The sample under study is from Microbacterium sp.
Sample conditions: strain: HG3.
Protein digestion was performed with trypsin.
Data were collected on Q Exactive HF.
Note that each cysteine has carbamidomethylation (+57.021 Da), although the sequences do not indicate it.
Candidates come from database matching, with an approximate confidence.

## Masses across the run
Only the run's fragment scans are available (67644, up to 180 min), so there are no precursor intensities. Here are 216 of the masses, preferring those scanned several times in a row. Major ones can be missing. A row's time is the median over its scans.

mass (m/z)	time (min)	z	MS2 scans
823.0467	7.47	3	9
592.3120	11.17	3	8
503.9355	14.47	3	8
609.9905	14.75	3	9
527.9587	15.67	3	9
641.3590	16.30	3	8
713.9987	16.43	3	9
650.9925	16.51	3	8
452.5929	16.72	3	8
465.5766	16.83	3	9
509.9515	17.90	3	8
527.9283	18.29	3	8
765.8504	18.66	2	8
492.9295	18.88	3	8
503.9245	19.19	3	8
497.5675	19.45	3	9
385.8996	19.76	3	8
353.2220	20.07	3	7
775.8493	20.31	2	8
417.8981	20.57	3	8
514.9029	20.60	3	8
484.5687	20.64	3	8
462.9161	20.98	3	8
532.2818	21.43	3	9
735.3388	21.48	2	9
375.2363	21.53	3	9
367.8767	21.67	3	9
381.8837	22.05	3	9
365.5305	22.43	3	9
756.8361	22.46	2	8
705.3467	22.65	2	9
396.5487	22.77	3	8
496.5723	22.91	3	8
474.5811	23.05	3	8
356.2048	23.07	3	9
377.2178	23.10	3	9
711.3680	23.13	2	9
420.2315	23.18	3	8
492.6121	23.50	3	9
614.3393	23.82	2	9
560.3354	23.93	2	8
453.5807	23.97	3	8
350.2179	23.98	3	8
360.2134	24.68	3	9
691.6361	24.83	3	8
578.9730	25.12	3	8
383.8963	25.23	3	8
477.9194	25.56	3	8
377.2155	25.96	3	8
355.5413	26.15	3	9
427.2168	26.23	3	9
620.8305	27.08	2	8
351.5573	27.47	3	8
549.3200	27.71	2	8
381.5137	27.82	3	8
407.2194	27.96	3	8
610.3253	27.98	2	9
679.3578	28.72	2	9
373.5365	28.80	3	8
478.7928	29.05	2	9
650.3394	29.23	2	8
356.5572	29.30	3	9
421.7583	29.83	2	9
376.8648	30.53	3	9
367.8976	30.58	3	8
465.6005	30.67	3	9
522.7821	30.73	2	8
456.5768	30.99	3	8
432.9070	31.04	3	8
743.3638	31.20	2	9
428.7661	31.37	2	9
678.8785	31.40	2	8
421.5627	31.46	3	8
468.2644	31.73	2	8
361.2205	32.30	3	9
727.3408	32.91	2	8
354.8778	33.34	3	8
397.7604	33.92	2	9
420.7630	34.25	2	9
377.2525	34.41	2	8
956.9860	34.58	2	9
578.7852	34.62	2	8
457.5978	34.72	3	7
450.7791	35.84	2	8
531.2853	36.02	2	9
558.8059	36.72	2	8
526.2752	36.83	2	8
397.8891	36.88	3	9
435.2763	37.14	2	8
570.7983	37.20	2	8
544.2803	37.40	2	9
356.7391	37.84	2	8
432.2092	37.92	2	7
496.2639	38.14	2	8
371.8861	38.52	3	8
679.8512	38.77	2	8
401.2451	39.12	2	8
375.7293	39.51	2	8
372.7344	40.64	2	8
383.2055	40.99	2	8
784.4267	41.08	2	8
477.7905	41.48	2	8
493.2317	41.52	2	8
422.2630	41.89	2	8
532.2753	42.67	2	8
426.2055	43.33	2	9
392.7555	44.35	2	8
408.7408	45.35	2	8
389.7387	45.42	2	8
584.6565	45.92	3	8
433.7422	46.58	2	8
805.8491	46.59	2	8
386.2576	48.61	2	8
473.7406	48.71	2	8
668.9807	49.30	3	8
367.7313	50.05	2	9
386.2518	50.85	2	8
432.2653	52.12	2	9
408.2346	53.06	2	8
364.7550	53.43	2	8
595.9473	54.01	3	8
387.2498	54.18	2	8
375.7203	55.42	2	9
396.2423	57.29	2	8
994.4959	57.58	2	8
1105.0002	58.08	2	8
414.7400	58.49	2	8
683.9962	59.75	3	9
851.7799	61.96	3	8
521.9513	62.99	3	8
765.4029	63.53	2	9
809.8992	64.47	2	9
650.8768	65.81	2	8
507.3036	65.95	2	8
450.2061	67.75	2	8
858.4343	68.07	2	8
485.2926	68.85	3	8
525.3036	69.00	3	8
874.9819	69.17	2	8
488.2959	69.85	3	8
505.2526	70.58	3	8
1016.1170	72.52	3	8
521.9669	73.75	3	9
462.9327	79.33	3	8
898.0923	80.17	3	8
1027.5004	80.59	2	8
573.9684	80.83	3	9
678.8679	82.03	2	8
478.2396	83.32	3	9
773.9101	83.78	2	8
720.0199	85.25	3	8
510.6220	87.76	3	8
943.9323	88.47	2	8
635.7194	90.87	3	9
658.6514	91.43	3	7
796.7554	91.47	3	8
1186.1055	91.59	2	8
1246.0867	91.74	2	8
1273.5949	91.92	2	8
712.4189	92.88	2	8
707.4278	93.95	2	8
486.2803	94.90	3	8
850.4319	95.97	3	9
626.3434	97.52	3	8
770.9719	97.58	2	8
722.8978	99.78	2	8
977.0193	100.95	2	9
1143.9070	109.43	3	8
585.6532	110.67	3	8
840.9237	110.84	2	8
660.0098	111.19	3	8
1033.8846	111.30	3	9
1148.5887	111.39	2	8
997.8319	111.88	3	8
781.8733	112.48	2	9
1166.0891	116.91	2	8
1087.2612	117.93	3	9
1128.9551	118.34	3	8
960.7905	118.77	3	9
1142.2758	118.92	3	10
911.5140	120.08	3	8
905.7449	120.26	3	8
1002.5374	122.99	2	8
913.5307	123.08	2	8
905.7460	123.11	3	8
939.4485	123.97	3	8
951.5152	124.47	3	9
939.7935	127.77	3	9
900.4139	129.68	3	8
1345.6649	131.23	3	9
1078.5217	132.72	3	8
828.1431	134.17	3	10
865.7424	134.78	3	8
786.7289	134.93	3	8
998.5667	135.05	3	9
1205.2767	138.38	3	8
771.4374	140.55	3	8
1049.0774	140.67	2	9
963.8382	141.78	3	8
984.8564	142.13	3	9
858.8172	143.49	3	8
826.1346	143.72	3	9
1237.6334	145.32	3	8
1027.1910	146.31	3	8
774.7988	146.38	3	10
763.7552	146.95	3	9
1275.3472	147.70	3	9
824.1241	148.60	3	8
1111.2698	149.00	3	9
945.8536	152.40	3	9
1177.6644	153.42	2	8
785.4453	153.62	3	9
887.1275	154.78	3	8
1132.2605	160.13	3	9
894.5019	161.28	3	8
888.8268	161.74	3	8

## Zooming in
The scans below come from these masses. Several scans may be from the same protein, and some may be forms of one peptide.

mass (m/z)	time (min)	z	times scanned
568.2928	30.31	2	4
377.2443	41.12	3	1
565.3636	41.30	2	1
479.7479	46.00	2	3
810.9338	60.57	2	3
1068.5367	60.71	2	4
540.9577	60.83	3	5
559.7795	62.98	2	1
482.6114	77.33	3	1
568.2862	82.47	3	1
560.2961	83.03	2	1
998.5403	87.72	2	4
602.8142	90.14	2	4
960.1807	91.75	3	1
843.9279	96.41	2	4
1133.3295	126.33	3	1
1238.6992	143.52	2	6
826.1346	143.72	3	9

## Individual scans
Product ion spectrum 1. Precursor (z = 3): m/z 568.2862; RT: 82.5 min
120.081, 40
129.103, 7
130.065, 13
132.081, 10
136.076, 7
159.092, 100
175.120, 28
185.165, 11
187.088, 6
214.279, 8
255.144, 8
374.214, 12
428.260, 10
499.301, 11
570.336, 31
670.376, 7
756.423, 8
Identified fragments: 175.120 y1 +R | 428.260 y4 +GVP | 499.301 y5 +A | 570.336 y6 +A | 756.423 y7 +W | 255.144 y2-17 | 159.092 imm W
Rank 1: CGAVM(+15.99)VEALWAAGVPR (90%)
Source protein: L-glutamate gamma-semialdehyde dehydrogenase (F6W70_01005, A0AAD3ZZ11, Microbacterium maritypicum)

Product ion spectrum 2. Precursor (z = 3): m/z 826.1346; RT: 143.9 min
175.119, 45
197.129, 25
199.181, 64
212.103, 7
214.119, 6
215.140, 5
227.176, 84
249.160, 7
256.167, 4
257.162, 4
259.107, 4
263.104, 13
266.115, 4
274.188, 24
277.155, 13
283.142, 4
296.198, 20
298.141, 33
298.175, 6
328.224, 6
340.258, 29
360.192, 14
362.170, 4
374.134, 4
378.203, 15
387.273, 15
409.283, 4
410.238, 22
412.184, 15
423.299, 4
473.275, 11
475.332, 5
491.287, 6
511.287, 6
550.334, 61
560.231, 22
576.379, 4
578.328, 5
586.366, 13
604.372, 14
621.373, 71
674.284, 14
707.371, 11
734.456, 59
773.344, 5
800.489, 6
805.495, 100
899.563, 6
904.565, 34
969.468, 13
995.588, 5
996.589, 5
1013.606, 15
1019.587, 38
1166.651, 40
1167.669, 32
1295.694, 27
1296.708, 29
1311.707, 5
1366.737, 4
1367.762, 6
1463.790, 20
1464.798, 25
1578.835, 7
Identified fragments: 175.119 y1 +R | 274.188 y2 +V | 387.273 y3 +L | 550.334 y4 +Y | 621.373 y5 +A | 734.456 y6 +I | 805.495 y7 +A | 904.565 y8 +V | 1019.587 y9 +D | 1166.651 y10 +F | 1295.694 y11 +E | 1366.737 y12 +A | 1463.790 y13 +P | 227.176 b2 +LL | 340.258 b3 +L | 604.372 b5 +YT | 800.489 b7 +PV | 899.563 b8 +V | 1013.606 b9 +N | 257.162 y2-17 | 586.366 b5-18 | 995.588 b9-18 | 996.589 b9-17 | 199.181 a2 | 576.379 a5 | 197.129 int PV | 212.103 int NP | 214.119 int VN | 249.160 int LY-28 | 256.167 int AIA | 263.104 int FD | 277.155 int LY | 283.142 int NPA | 296.198 int PVV | 298.141 int PAE | 298.175 int TPV | 360.192 int LYT-18 | 362.170 int YTP | 378.203 int LYT | 410.238 int PVVN | 412.184 int NPAE | 491.287 int LLYT | 560.231 int PAEFD | 578.328 int PVVNPA | 1296.708 y11 isotope | 1464.798 y13 isotope
Rank 1: LLLYTPVVNPAEFDVAIAYLVR (99%)
Source protein: L-glutamate gamma-semialdehyde dehydrogenase (F6W70_01005, A0AAD3ZZ11, Microbacterium maritypicum)

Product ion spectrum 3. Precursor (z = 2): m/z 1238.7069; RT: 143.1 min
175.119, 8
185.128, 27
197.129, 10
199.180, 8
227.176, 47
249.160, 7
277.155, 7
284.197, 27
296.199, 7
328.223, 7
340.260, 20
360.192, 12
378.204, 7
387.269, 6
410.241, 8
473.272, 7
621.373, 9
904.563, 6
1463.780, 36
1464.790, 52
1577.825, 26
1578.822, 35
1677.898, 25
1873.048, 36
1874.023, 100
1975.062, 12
The same neutral mass as scan 2, in a different charge state. Recurring here: scan 2's b2, b3, y1, y3, y5, y8 and y13.
Identified fragments: 175.119 y1 +R | 387.269 y3 +LV | 621.373 y5 +AY | 904.563 y8 +VAI | 1463.780 y13 | 1577.825 y14 +N | 227.176 b2 +LL | 340.260 b3 +L | 199.180 a2 | 284.197 int VAI | 296.199 int PVV | 360.192 int LYT-18 | 378.204 int LYT | 410.241 int PVVN | 1464.790 y13 isotope | 1578.822 y14 isotope
Rank 1: LLLYTPVVNPAEFDVAIAYLVR (90%)
Source protein: L-glutamate gamma-semialdehyde dehydrogenase (F6W70_01005, A0AAD3ZZ11, Microbacterium maritypicum)

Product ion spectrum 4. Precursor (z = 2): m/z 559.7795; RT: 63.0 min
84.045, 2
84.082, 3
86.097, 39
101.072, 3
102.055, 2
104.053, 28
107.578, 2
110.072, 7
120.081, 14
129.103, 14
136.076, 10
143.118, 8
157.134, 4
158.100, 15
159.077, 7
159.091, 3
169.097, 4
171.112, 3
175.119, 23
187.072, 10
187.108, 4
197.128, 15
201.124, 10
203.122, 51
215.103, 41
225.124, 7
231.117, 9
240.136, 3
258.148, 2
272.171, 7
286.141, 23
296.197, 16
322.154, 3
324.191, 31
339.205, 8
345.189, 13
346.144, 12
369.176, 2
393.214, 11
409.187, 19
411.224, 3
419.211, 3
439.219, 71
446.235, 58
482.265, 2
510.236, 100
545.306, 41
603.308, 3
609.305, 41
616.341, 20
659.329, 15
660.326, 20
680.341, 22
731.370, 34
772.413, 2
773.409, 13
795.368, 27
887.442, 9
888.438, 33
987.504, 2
Identified fragments: 175.119 y1 +R | 322.154 y2 +M(+15.99) | 409.187 y3 +S | 510.236 y4 +T | 609.305 y5 +V | 680.341 y6 +A | 795.368 y7 +D | 225.124 b2 +(-17.03)-QL | 324.191 b3 +V | 439.219 b4 +D | 345.189 y3-64 | 446.235 y4-64 | 545.306 y5-64 | 616.341 y6-64 | 731.370 y7-64 | 84.045 a1 | 197.128 a2 | 296.197 a3 | 411.224 a4 | 143.118 int AV-28 | 159.077 int DA-28 | 171.112 int AV | 187.072 int DA | 187.108 int VD-28 | 201.124 int VT | 215.103 int VD | 286.141 int VDA | 86.097 imm L/I | 101.072 imm Q | 104.053 imm M
Rank 1: (-17.03)-QLVDAVTSM(+15.99)R (99%)
Source protein: L-glutamate gamma-semialdehyde dehydrogenase (F6W70_01005, A0AAD3ZZ11, Microbacterium maritypicum)
Probable second peptide in the scan: MVDIGGPWSR, 2+, precursor 559.28. Ions: 231.117 b2 | 346.144 b3 | 659.329 y6 | 772.413 y7 | 887.442 y8

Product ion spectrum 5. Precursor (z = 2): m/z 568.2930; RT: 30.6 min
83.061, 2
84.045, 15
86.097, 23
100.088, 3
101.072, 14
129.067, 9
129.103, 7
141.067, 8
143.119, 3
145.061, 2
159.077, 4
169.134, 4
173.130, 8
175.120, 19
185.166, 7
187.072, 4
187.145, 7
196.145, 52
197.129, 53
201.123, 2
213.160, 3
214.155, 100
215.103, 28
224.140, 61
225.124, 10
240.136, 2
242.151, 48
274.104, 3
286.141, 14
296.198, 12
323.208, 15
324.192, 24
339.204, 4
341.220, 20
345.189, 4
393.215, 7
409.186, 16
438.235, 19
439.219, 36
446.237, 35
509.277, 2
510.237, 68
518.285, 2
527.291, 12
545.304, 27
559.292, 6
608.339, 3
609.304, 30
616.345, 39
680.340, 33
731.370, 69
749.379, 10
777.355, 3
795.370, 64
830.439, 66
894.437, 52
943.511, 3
Compared with scan 4, this peptide measures about 17.03 Da heavier. Shared peaks include that scan's y1, y3, y4, y5, y6 and y7. Moved by the same mass: that scan's b2 to 242.151, b3 to 341.220.
Identified fragments: 175.120 y1 +R | 409.186 y3 +SM(+15.99) | 510.237 y4 +T | 609.304 y5 +V | 680.340 y6 +A | 795.370 y7 +D | 894.437 y8 +V | 242.151 b2 +QL | 341.220 b3 +V | 345.189 y3-64 | 446.237 y4-64 | 545.304 y5-64 | 616.345 y6-64 | 731.370 y7-64 | 777.355 y7-18 | 830.439 y8-64 | 224.140 b2-18 | 225.124 b2-17 | 323.208 b3-18 | 324.192 b3-17 | 438.235 b4-18 | 439.219 b4-17 | 509.277 b5-18 | 608.339 b6-18 | 101.072 a1 | 214.155 a2 | 559.292 p-18^2 | 159.077 int DA-28 | 173.130 int VT-28 | 185.166 int LV-28 | 187.072 int DA | 201.123 int VT | 213.160 int LV | 215.103 int VD | 286.141 int VDA | 84.045 imm Q-17 | 86.097 imm L/I
Rank 1: QLVDAVTSM(+15.99)R (99%)
Source protein: L-glutamate gamma-semialdehyde dehydrogenase (F6W70_01005, A0AAD3ZZ11, Microbacterium maritypicum)

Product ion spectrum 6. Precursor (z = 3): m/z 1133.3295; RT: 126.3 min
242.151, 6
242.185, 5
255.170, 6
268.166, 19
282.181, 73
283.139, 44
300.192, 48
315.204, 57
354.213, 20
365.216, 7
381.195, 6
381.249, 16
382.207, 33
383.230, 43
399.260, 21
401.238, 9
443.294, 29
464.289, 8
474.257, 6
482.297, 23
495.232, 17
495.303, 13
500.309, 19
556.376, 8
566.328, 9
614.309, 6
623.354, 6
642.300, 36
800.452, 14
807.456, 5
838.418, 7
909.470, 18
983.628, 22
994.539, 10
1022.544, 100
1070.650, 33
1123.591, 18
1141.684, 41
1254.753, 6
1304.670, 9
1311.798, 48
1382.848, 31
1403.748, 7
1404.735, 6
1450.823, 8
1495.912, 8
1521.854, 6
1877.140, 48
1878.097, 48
Identified fragments: 315.204 y3 +PAK | 443.294 y4 +K | 556.376 y5 +I | 983.628 y10 | 1070.650 y11 +S | 1141.684 y12 +A | 1254.753 y13 +L | 1311.798 y14 +G | 1382.848 y15 +A | 1495.912 y16 +L | 1877.140 y21 | 300.192 b3 +VTV | 399.260 b4 +V | 500.309 b5 +T | 994.539 b9 | 1521.854 b14 | 282.181 b3-18 | 381.249 b4-18 | 482.297 b5-18 | 1123.591 b10-18 | 242.151 int LAG | 242.185 int IK | 268.166 int PVA | 283.139 int PAGG | 381.195 int PPW | 382.207 int PAGGV | 401.238 int TVVT | 495.232 int PPWN | 642.300 int PPWNF
Rank 1: VTVVTPPWNFPVAIPAGGVLAGLASGSAVIIKPAK (90%)
Source protein: L-glutamate gamma-semialdehyde dehydrogenase (F6W70_01005, A0AAD3ZZ11, Microbacterium maritypicum)

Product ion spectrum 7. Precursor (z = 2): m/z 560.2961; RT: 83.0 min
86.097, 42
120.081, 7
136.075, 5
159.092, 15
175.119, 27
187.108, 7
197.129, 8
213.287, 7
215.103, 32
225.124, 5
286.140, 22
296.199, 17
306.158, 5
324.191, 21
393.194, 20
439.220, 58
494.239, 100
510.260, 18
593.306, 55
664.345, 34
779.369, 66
Against scan 5, this peptide measures about 15.99 Da lighter. Recurring here: that scan's y1. Moved by the same mass: that scan's y3 to 393.194, y4 to 494.239, y5 to 593.306, y6 to 664.345, y7 to 779.369.
Identified fragments: 175.119 y1 +R | 306.158 y2 +M | 393.194 y3 +S | 494.239 y4 +T | 593.306 y5 +V | 664.345 y6 +A | 779.369 y7 +D | 225.124 b2-17 | 324.191 b3-17 | 439.220 b4-17 | 510.260 b5-17 | 187.108 int VD-28 | 215.103 int VD | 286.140 int VDA | 86.097 imm L/I
Rank 1: QLVDAVTSMR (99%)
Source protein: L-glutamate gamma-semialdehyde dehydrogenase (F6W70_01005, A0AAD3ZZ11, Microbacterium maritypicum)

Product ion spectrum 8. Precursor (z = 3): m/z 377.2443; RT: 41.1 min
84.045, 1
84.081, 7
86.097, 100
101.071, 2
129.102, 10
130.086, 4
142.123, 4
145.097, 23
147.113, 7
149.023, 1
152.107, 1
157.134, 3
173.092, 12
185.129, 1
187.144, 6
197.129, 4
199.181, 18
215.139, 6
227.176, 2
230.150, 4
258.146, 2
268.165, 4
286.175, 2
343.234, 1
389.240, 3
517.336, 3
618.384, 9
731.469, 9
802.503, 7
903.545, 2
Identified fragments: 147.113 y1 +K | 389.240 y3 +LE | 517.336 y4 +K | 618.384 y5 +T | 731.469 y6 +L | 802.503 y7 +A | 903.545 y8 +T | 227.176 b2 +LL | 129.102 y1-18 | 130.086 y1-17 | 258.146 y2-18 | 199.181 a2 | 145.097 int TA-28 | 157.134 int AL-28 | 173.092 int TA | 185.129 int AL | 187.144 int LT-28 | 197.129 int LT-18 | 215.139 int LT | 230.150 int TK | 268.165 int LTA-18 | 286.175 int LTA | 343.234 int LTK | 84.045 imm E-18 | 84.081 imm K-17 | 86.097 imm L/I
Rank 1: LLTALTKLEK (99%)
Source protein: L-glutamate gamma-semialdehyde dehydrogenase (F6W70_01005, A0AAD3ZZ11, Microbacterium maritypicum)

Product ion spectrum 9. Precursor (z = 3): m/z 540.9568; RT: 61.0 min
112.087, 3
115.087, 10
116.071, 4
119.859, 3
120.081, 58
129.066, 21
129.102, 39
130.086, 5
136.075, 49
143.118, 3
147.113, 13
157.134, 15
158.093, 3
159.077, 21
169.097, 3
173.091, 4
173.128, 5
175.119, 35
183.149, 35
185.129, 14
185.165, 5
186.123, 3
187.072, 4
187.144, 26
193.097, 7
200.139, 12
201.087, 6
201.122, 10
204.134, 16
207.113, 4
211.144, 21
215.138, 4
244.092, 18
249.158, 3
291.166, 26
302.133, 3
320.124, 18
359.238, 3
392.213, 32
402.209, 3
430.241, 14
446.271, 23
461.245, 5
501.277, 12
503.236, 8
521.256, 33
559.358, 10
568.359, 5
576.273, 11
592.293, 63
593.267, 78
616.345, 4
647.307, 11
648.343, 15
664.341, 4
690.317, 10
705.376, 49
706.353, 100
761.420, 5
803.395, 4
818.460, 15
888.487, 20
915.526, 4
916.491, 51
Identified fragments: 147.113 y1 +K | 204.134 y2 +G | 291.166 y3 +S | 392.213 y4 +T | 521.256 y5 +E | 592.293 y6 +A | 705.376 y7 +L | 818.460 y8 +L | 593.267 b5 | 706.353 b6 +L | 402.209 b7^2 +P | 916.491 b8 +L | 129.102 y1-18 | 130.086 y1-17 | 186.123 y2-18 | 207.113 a2 | 888.487 a8 | 157.134 int LA-28 | 173.091 int AE-28 | 183.149 int LP-28 | 185.129 int LA | 201.087 int AE | 211.144 int LP | 302.133 int AET | 112.087 imm R-17 | 120.081 imm F
Rank 1: SFRSDLPLLAETSGK (99%)
Source protein: L-glutamate gamma-semialdehyde dehydrogenase (F6W70_01005, A0AAD3ZZ11, Microbacterium maritypicum)

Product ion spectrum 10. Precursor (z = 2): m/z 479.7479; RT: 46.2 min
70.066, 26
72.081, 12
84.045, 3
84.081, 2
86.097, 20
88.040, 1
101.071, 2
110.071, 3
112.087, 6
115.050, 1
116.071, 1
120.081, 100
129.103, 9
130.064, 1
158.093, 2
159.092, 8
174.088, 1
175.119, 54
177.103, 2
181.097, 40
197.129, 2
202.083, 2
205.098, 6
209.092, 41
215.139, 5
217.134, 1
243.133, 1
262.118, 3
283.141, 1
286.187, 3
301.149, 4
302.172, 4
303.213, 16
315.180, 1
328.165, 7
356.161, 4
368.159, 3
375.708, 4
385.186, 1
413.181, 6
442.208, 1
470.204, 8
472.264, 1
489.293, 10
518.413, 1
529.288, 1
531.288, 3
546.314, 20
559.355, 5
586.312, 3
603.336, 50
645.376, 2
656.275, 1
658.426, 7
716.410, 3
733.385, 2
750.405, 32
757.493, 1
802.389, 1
Identified fragments: 175.119 y1 +R | 303.213 y2 +K | 489.293 y3 +W | 546.314 y4 +G | 603.336 y5 +G | 302.172 y5^2 | 750.405 y6 +F | 375.708 y6^2 | 209.092 b2 +(-17.03)-QP | 356.161 b3 +F | 413.181 b4 +G | 470.204 b5 +G | 158.093 y1-17 | 286.187 y2-17 | 472.264 y3-17 | 529.288 y4-17 | 586.312 y5-17 | 733.385 y6-17 | 84.045 a1 | 181.097 a2 | 328.165 a3 | 385.186 a4 | 442.208 a5 | 115.050 int GG | 177.103 int FG-28 | 205.098 int FG | 262.118 int FGG | 315.180 int WK | 70.066 imm P | 84.081 imm K-17 | 101.071 imm Q | 112.087 imm R-17 | 120.081 imm F | 159.092 imm W
Rank 1: (-17.03)-QPFGGWKR (99%)
Source protein: L-glutamate gamma-semialdehyde dehydrogenase (F6W70_01005, A0AAD3ZZ11, Microbacterium maritypicum)

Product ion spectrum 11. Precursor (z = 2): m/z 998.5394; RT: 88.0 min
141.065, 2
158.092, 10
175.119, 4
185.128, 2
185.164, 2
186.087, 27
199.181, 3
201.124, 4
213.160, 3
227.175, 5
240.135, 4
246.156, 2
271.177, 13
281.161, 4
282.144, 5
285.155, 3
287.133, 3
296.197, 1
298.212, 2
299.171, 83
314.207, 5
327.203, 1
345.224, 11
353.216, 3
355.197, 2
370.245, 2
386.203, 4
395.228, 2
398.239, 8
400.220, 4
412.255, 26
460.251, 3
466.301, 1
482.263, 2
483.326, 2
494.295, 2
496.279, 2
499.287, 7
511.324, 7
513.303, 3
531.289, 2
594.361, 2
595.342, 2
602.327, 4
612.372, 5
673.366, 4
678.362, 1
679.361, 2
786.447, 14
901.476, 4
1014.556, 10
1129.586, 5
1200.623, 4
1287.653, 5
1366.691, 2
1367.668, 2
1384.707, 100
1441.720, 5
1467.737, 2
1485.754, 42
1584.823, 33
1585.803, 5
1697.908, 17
Identified fragments: 175.119 y1 +R | 246.156 y2 +A | 345.224 y3 +V | 460.251 y4 +D | 531.289 y5 +A | 602.327 y6 +A | 673.366 y7 +A | 786.447 y8 +L | 901.476 y9 +D | 1014.556 y10 +L | 1129.586 y11 +D | 1200.623 y12 +A | 1287.653 y13 +S | 1384.707 y14 +P | 1485.754 y15 +T | 1584.823 y16 +V | 1697.908 y17 +I | 186.087 b2 +NA | 299.171 b3 +I | 412.255 b4 +I | 511.324 b5 +V | 612.372 b6 +T | 1366.691 y14-18 | 1367.668 y14-17 | 1467.737 y15-18 | 281.161 b3-18 | 282.144 b3-17 | 395.228 b4-17 | 494.295 b5-17 | 594.361 b6-18 | 595.342 b6-17 | 158.092 a2 | 271.177 a3 | 483.326 a5 | 185.128 int AI | 185.164 int IV-28 | 199.181 int II-28 | 201.124 int VT | 213.160 int IV | 227.175 int II | 296.197 int IVT-18 | 298.212 int AII | 314.207 int IVT | 327.203 int LAAA
Rank 1: NAIIVTPSADLDLAAADVAR (99%)
Source protein: L-glutamate gamma-semialdehyde dehydrogenase (F6W70_01005, A0AAD3ZZ11, Microbacterium maritypicum)

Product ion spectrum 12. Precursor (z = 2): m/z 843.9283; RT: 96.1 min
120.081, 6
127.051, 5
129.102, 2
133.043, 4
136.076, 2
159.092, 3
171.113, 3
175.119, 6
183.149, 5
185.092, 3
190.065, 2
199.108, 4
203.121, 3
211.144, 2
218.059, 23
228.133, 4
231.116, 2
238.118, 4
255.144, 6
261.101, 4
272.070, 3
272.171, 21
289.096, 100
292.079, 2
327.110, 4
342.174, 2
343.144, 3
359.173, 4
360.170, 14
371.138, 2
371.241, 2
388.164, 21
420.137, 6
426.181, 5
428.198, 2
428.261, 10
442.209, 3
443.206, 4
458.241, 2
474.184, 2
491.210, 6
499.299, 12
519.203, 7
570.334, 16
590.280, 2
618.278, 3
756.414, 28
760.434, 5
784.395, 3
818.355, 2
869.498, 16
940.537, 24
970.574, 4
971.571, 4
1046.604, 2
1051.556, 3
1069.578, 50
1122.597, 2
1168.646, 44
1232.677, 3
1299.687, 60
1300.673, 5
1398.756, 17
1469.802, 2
Relative to scan 1, the neutral mass is about 15.99 Da lighter. Shared peaks include scan 1's y1, y4, y5, y6 and y7.
Identified fragments: 175.119 y1 +R | 272.171 y2 +P | 371.241 y3 +V | 428.261 y4 +G | 499.299 y5 +A | 570.334 y6 +A | 756.414 y7 +W | 869.498 y8 +L | 940.537 y9 +A | 1069.578 y10 +E | 1168.646 y11 +V | 1299.687 y12 +M | 1398.756 y13 +V | 1469.802 y14 +A | 218.059 b2 +CG | 289.096 b3 +A | 388.164 b4 +V | 519.203 b5 +M | 618.278 b6 +V | 818.355 b8 +EA | 255.144 y2-17 | 133.043 a1 | 190.065 a2 | 261.101 a3 | 360.170 a4 | 491.210 a5 | 590.280 a6 | 171.113 int AV | 203.121 int VM-28 | 228.133 int GAV | 231.116 int VM | 359.173 int GAVM | 159.092 imm W
Rank 1: CGAVMVEALWAAGVPR (99%)
Source protein: L-glutamate gamma-semialdehyde dehydrogenase (F6W70_01005, A0AAD3ZZ11, Microbacterium maritypicum)

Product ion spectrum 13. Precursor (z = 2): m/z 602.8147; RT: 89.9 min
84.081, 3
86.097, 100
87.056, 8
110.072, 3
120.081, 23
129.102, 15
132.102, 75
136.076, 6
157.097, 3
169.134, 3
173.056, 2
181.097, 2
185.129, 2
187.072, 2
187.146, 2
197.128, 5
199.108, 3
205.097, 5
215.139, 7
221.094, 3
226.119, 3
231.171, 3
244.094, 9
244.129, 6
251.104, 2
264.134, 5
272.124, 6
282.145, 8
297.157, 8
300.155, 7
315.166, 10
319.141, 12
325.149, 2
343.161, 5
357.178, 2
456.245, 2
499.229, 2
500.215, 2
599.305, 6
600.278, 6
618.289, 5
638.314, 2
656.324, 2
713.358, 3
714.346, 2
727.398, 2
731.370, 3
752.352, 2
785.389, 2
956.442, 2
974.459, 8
Identified fragments: 132.102 y1 +I | 231.171 y2 +V | 205.097 b2 +FG | 319.141 b3 +N | 618.289 b6 +PTT | 731.370 b7 +L | 974.459 b10 +ADG | 456.245 y5-18 | 499.229 b5-18 | 500.215 b5-17 | 600.278 b6-18 | 713.358 b7-18 | 714.346 b7-17 | 785.389 b8-17 | 956.442 b10-18 | 129.102 int GV-28 | 157.097 int GV | 173.056 int DG | 181.097 int PT-18 | 185.129 int LA | 187.072 int AD | 187.146 int TL-28 | 197.128 int TL-18 | 199.108 int PT | 215.139 int TL | 244.094 int ADG | 272.124 int DGV | 282.145 int PTT-18 | 300.155 int PTT | 343.161 int ADGV | 357.178 int LADG | 599.305 int PTTLAD | 86.097 imm L/I | 87.056 imm N | 120.081 imm F
Rank 1: FGNPTTLADGVI (99%)
Source protein: L-glutamate gamma-semialdehyde dehydrogenase (F6W70_01005, A0AAD3ZZ11, Microbacterium maritypicum)

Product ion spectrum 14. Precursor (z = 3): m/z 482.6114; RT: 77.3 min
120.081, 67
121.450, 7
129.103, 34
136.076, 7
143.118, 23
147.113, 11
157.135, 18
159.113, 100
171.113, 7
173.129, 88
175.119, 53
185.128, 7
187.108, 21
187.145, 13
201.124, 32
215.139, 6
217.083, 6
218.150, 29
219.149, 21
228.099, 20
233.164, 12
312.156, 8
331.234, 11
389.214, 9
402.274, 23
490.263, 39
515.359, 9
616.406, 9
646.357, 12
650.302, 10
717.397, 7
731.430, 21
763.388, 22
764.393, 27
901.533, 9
Identified fragments: 147.113 y1 +K | 218.150 y2 +A | 331.234 y3 +L | 402.274 y4 +A | 515.359 y5 +I | 616.406 y6 +T | 731.430 y7 +D | 901.533 y9 +GL | 187.108 b2 +SV | 129.103 y1-18 | 201.124 y2-17 | 159.113 a2
Rank 1: SVGSTLGLDTIALAK (99%)
Source protein: L-glutamate gamma-semialdehyde dehydrogenase (F6W70_01005, A0AAD3ZZ11, Microbacterium maritypicum)

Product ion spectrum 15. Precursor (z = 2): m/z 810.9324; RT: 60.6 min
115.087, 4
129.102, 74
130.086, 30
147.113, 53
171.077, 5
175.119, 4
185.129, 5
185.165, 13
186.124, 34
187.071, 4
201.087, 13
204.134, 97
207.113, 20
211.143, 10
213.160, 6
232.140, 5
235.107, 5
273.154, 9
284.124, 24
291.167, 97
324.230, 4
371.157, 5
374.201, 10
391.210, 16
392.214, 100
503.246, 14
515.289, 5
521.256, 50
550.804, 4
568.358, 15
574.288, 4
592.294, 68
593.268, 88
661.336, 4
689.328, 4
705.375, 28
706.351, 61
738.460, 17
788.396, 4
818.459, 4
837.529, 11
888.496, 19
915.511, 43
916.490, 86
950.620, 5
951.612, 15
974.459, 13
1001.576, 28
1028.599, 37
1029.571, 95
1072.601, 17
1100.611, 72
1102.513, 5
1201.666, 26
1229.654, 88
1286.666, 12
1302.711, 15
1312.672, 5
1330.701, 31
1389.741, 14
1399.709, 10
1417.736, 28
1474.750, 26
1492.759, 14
The same neutral mass as scan 9, at another charge and at about the same time. Recurring here: that scan's y1, y2, y3, y4, y5, y6, y7 and y8.
Identified fragments: 147.113 y1 +K | 204.134 y2 +G | 291.167 y3 +S | 392.214 y4 +T | 521.256 y5 +E | 592.294 y6 +A | 705.375 y7 +L | 818.459 y8 +L | 915.511 y9 +P | 1028.599 y10 +L | 235.107 b2 +SF | 391.210 b3 +R | 593.268 b5 +SD | 706.351 b6 +L | 916.490 b8 +PL | 1029.571 b9 +L | 515.289 b9^2 | 1100.611 b10 +A | 550.804 b10^2 | 1229.654 b11 +E | 1330.701 b12 +T | 1417.736 b13 +S | 1474.750 b14 +G | 129.102 y1-18 | 130.086 y1-17 | 186.124 y2-18 | 273.154 y3-18 | 374.201 y4-18 | 503.246 y5-18 | 574.288 y6-18 | 689.328 b6-17 | 1399.709 b13-18 | 207.113 a2 | 888.496 a8 | 1001.576 a9 | 1302.711 a12 | 1389.741 a13 | 185.129 int LA | 201.087 int AE | 211.143 int LP | 324.230 int LPL
Rank 1: SFRSDLPLLAETSGK (99%)
Source protein: L-glutamate gamma-semialdehyde dehydrogenase (F6W70_01005, A0AAD3ZZ11, Microbacterium maritypicum)

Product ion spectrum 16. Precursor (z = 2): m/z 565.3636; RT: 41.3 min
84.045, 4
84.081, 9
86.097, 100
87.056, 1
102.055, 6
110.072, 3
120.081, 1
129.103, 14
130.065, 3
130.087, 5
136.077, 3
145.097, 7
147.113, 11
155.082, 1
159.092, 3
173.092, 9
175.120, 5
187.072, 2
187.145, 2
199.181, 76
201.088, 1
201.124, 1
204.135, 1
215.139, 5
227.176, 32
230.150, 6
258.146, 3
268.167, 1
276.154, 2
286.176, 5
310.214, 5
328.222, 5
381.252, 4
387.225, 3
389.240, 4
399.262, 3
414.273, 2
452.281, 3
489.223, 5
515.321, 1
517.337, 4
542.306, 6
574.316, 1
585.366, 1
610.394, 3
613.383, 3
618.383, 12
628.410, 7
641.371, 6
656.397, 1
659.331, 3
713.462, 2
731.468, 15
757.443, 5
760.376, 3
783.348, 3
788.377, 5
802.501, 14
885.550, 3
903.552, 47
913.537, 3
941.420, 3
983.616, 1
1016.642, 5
The same neutral mass as scan 8, in a different charge state and at about the same time. The peaks in common include that scan's b2, y1, y3, y4, y5, y6, y7 and y8.
Identified fragments: 147.113 y1 +K | 276.154 y2 +E | 389.240 y3 +L | 517.337 y4 +K | 618.383 y5 +T | 731.468 y6 +L | 802.501 y7 +A | 903.552 y8 +T | 452.281 y8^2 | 1016.642 y9 +L | 227.176 b2 +LL | 328.222 b3 +T | 399.262 b4 +A | 613.383 b6 +LT | 983.616 b9 +KLE | 129.103 y1-18 | 130.087 y1-17 | 258.146 y2-18 | 713.462 y6-18 | 885.550 y8-18 | 310.214 b3-18 | 381.252 b4-18 | 199.181 a2 | 145.097 int TA-28 | 155.082 int TA-18 | 173.092 int TA | 187.145 int LT-28 | 215.139 int LT | 230.150 int TK | 268.167 int LTA-18 | 286.176 int LTA | 387.225 int TALT | 414.273 int ALTK | 84.045 imm E-18 | 84.081 imm K-17 | 86.097 imm L/I | 102.055 imm E
Rank 1: LLTALTKLEK (99%)
Source protein: L-glutamate gamma-semialdehyde dehydrogenase (F6W70_01005, A0AAD3ZZ11, Microbacterium maritypicum)
Probable second peptide in the scan: RATAAAVLSANYMAER, 3+, precursor 565.63. Ions: 175.120 y1 | 542.306 b6 | 641.371 b7 | 783.348 y6 | 941.420 y8

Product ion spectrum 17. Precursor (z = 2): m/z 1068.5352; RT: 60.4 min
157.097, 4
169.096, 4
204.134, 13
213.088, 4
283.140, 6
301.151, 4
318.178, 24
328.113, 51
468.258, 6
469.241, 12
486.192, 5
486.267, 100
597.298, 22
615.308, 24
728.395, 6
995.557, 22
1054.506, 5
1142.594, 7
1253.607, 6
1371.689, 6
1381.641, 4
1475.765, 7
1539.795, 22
Identified fragments: 204.134 y2 +GK | 318.178 y3 +N | 486.267 y5 +PA | 615.308 y6 +E | 728.395 y7 +I | 995.557 y10 +GPI | 1142.594 y11 +M(+15.99) | 1371.689 y13 +TQ | 1539.795 y15 +PA | 157.097 b2 +VG | 597.298 b6 | 301.151 y3-17 | 469.241 y5-17 | 1253.607 y12-17 | 169.096 int PA | 213.088 int PD | 283.140 int PAN | 328.113 int PDD
Rank 1: VGLPDDPATQM(+15.99)GPIIEPANGK (99%)
Source protein: L-glutamate gamma-semialdehyde dehydrogenase (F6W70_01005, A0AAD3ZZ11, Microbacterium maritypicum)

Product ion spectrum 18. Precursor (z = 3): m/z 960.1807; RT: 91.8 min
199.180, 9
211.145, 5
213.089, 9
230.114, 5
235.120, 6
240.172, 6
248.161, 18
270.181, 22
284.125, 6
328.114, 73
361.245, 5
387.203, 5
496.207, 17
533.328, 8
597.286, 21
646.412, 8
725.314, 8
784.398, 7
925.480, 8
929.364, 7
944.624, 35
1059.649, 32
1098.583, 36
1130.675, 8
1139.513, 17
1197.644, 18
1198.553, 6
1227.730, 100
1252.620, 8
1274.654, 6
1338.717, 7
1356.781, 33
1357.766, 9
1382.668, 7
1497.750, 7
Identified fragments: 248.161 y2 +TK | 361.245 y3 +L | 533.328 y5 +TA | 646.412 y6 +L | 944.624 y9 +GKL | 1059.649 y10 +N(+0.98) | 1130.675 y11 +A | 1227.730 y12 +P | 1356.781 y13 +E | 270.181 b3 +VGL | 597.286 b6 +PDD | 1198.553 b12 | 211.145 int LP | 213.089 int PD | 230.114 int TQ | 284.125 int DPA | 328.114 int PDD | 496.207 int PDDPA
Rank 1: VGLPDDPATQM(+15.99)GPIIEPAN(+0.98)GKLLTALTK with an M+1 precursor (90%)
Source protein: L-glutamate gamma-semialdehyde dehydrogenase (F6W70_01005, A0AAD3ZZ11, Microbacterium maritypicum)

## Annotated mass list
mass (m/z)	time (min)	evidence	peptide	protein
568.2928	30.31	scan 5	QLVDAVTSM(+15.99)R	L-glutamate gamma-semialdehyde dehydrogenase (A0AAD3ZZ11)
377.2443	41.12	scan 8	LLTALTKLEK	L-glutamate gamma-semialdehyde dehydrogenase (A0AAD3ZZ11)
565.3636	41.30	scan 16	LLTALTKLEK	L-glutamate gamma-semialdehyde dehydrogenase (A0AAD3ZZ11)
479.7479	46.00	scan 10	(-17.03)-QPFGGWKR	L-glutamate gamma-semialdehyde dehydrogenase (A0AAD3ZZ11)
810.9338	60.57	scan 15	SFRSDLPLLAETSGK	L-glutamate gamma-semialdehyde dehydrogenase (A0AAD3ZZ11)
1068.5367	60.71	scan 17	VGLPDDPATQM(+15.99)GPIIEPANGK	L-glutamate gamma-semialdehyde dehydrogenase (A0AAD3ZZ11)
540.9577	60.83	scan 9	SFRSDLPLLAETSGK	L-glutamate gamma-semialdehyde dehydrogenase (A0AAD3ZZ11)
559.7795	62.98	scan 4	(-17.03)-QLVDAVTSM(+15.99)R	L-glutamate gamma-semialdehyde dehydrogenase (A0AAD3ZZ11)
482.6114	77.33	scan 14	SVGSTLGLDTIALAK	L-glutamate gamma-semialdehyde dehydrogenase (A0AAD3ZZ11)
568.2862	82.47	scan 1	CGAVM(+15.99)VEALWAAGVPR	L-glutamate gamma-semialdehyde dehydrogenase (A0AAD3ZZ11)
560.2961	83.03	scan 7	QLVDAVTSMR	L-glutamate gamma-semialdehyde dehydrogenase (A0AAD3ZZ11)
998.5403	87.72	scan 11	NAIIVTPSADLDLAAADVAR	L-glutamate gamma-semialdehyde dehydrogenase (A0AAD3ZZ11)
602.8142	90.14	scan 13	FGNPTTLADGVI	L-glutamate gamma-semialdehyde dehydrogenase (A0AAD3ZZ11)
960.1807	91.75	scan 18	VGLPDDPATQM(+15.99)GPIIEPAN(+0.98)GKLLTALTK with an M+1 precursor	L-glutamate gamma-semialdehyde dehydrogenase (A0AAD3ZZ11)
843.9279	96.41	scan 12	CGAVMVEALWAAGVPR	L-glutamate gamma-semialdehyde dehydrogenase (A0AAD3ZZ11)
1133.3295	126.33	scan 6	VTVVTPPWNFPVAIPAGGVLAGLASGSAVIIKPAK	L-glutamate gamma-semialdehyde dehydrogenase (A0AAD3ZZ11)
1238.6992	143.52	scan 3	LLLYTPVVNPAEFDVAIAYLVR	L-glutamate gamma-semialdehyde dehydrogenase (A0AAD3ZZ11)
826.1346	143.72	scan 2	LLLYTPVVNPAEFDVAIAYLVR	L-glutamate gamma-semialdehyde dehydrogenase (A0AAD3ZZ11)

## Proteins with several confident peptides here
- Scans 1, 2, 3, 4, 5, 6, 7, 8, 9, 10, 11, 12, 13, 14, 15, 16, 17 and 18: 12 peptides of L-glutamate gamma-semialdehyde dehydrogenase (F6W70_01005, A0AAD3ZZ11, Microbacterium maritypicum). These scans cover residues 396-417, 509-523, 619-653, 658-673, 713-747, 778-818, 920-927 and 1145-1156 of its 1156 residues.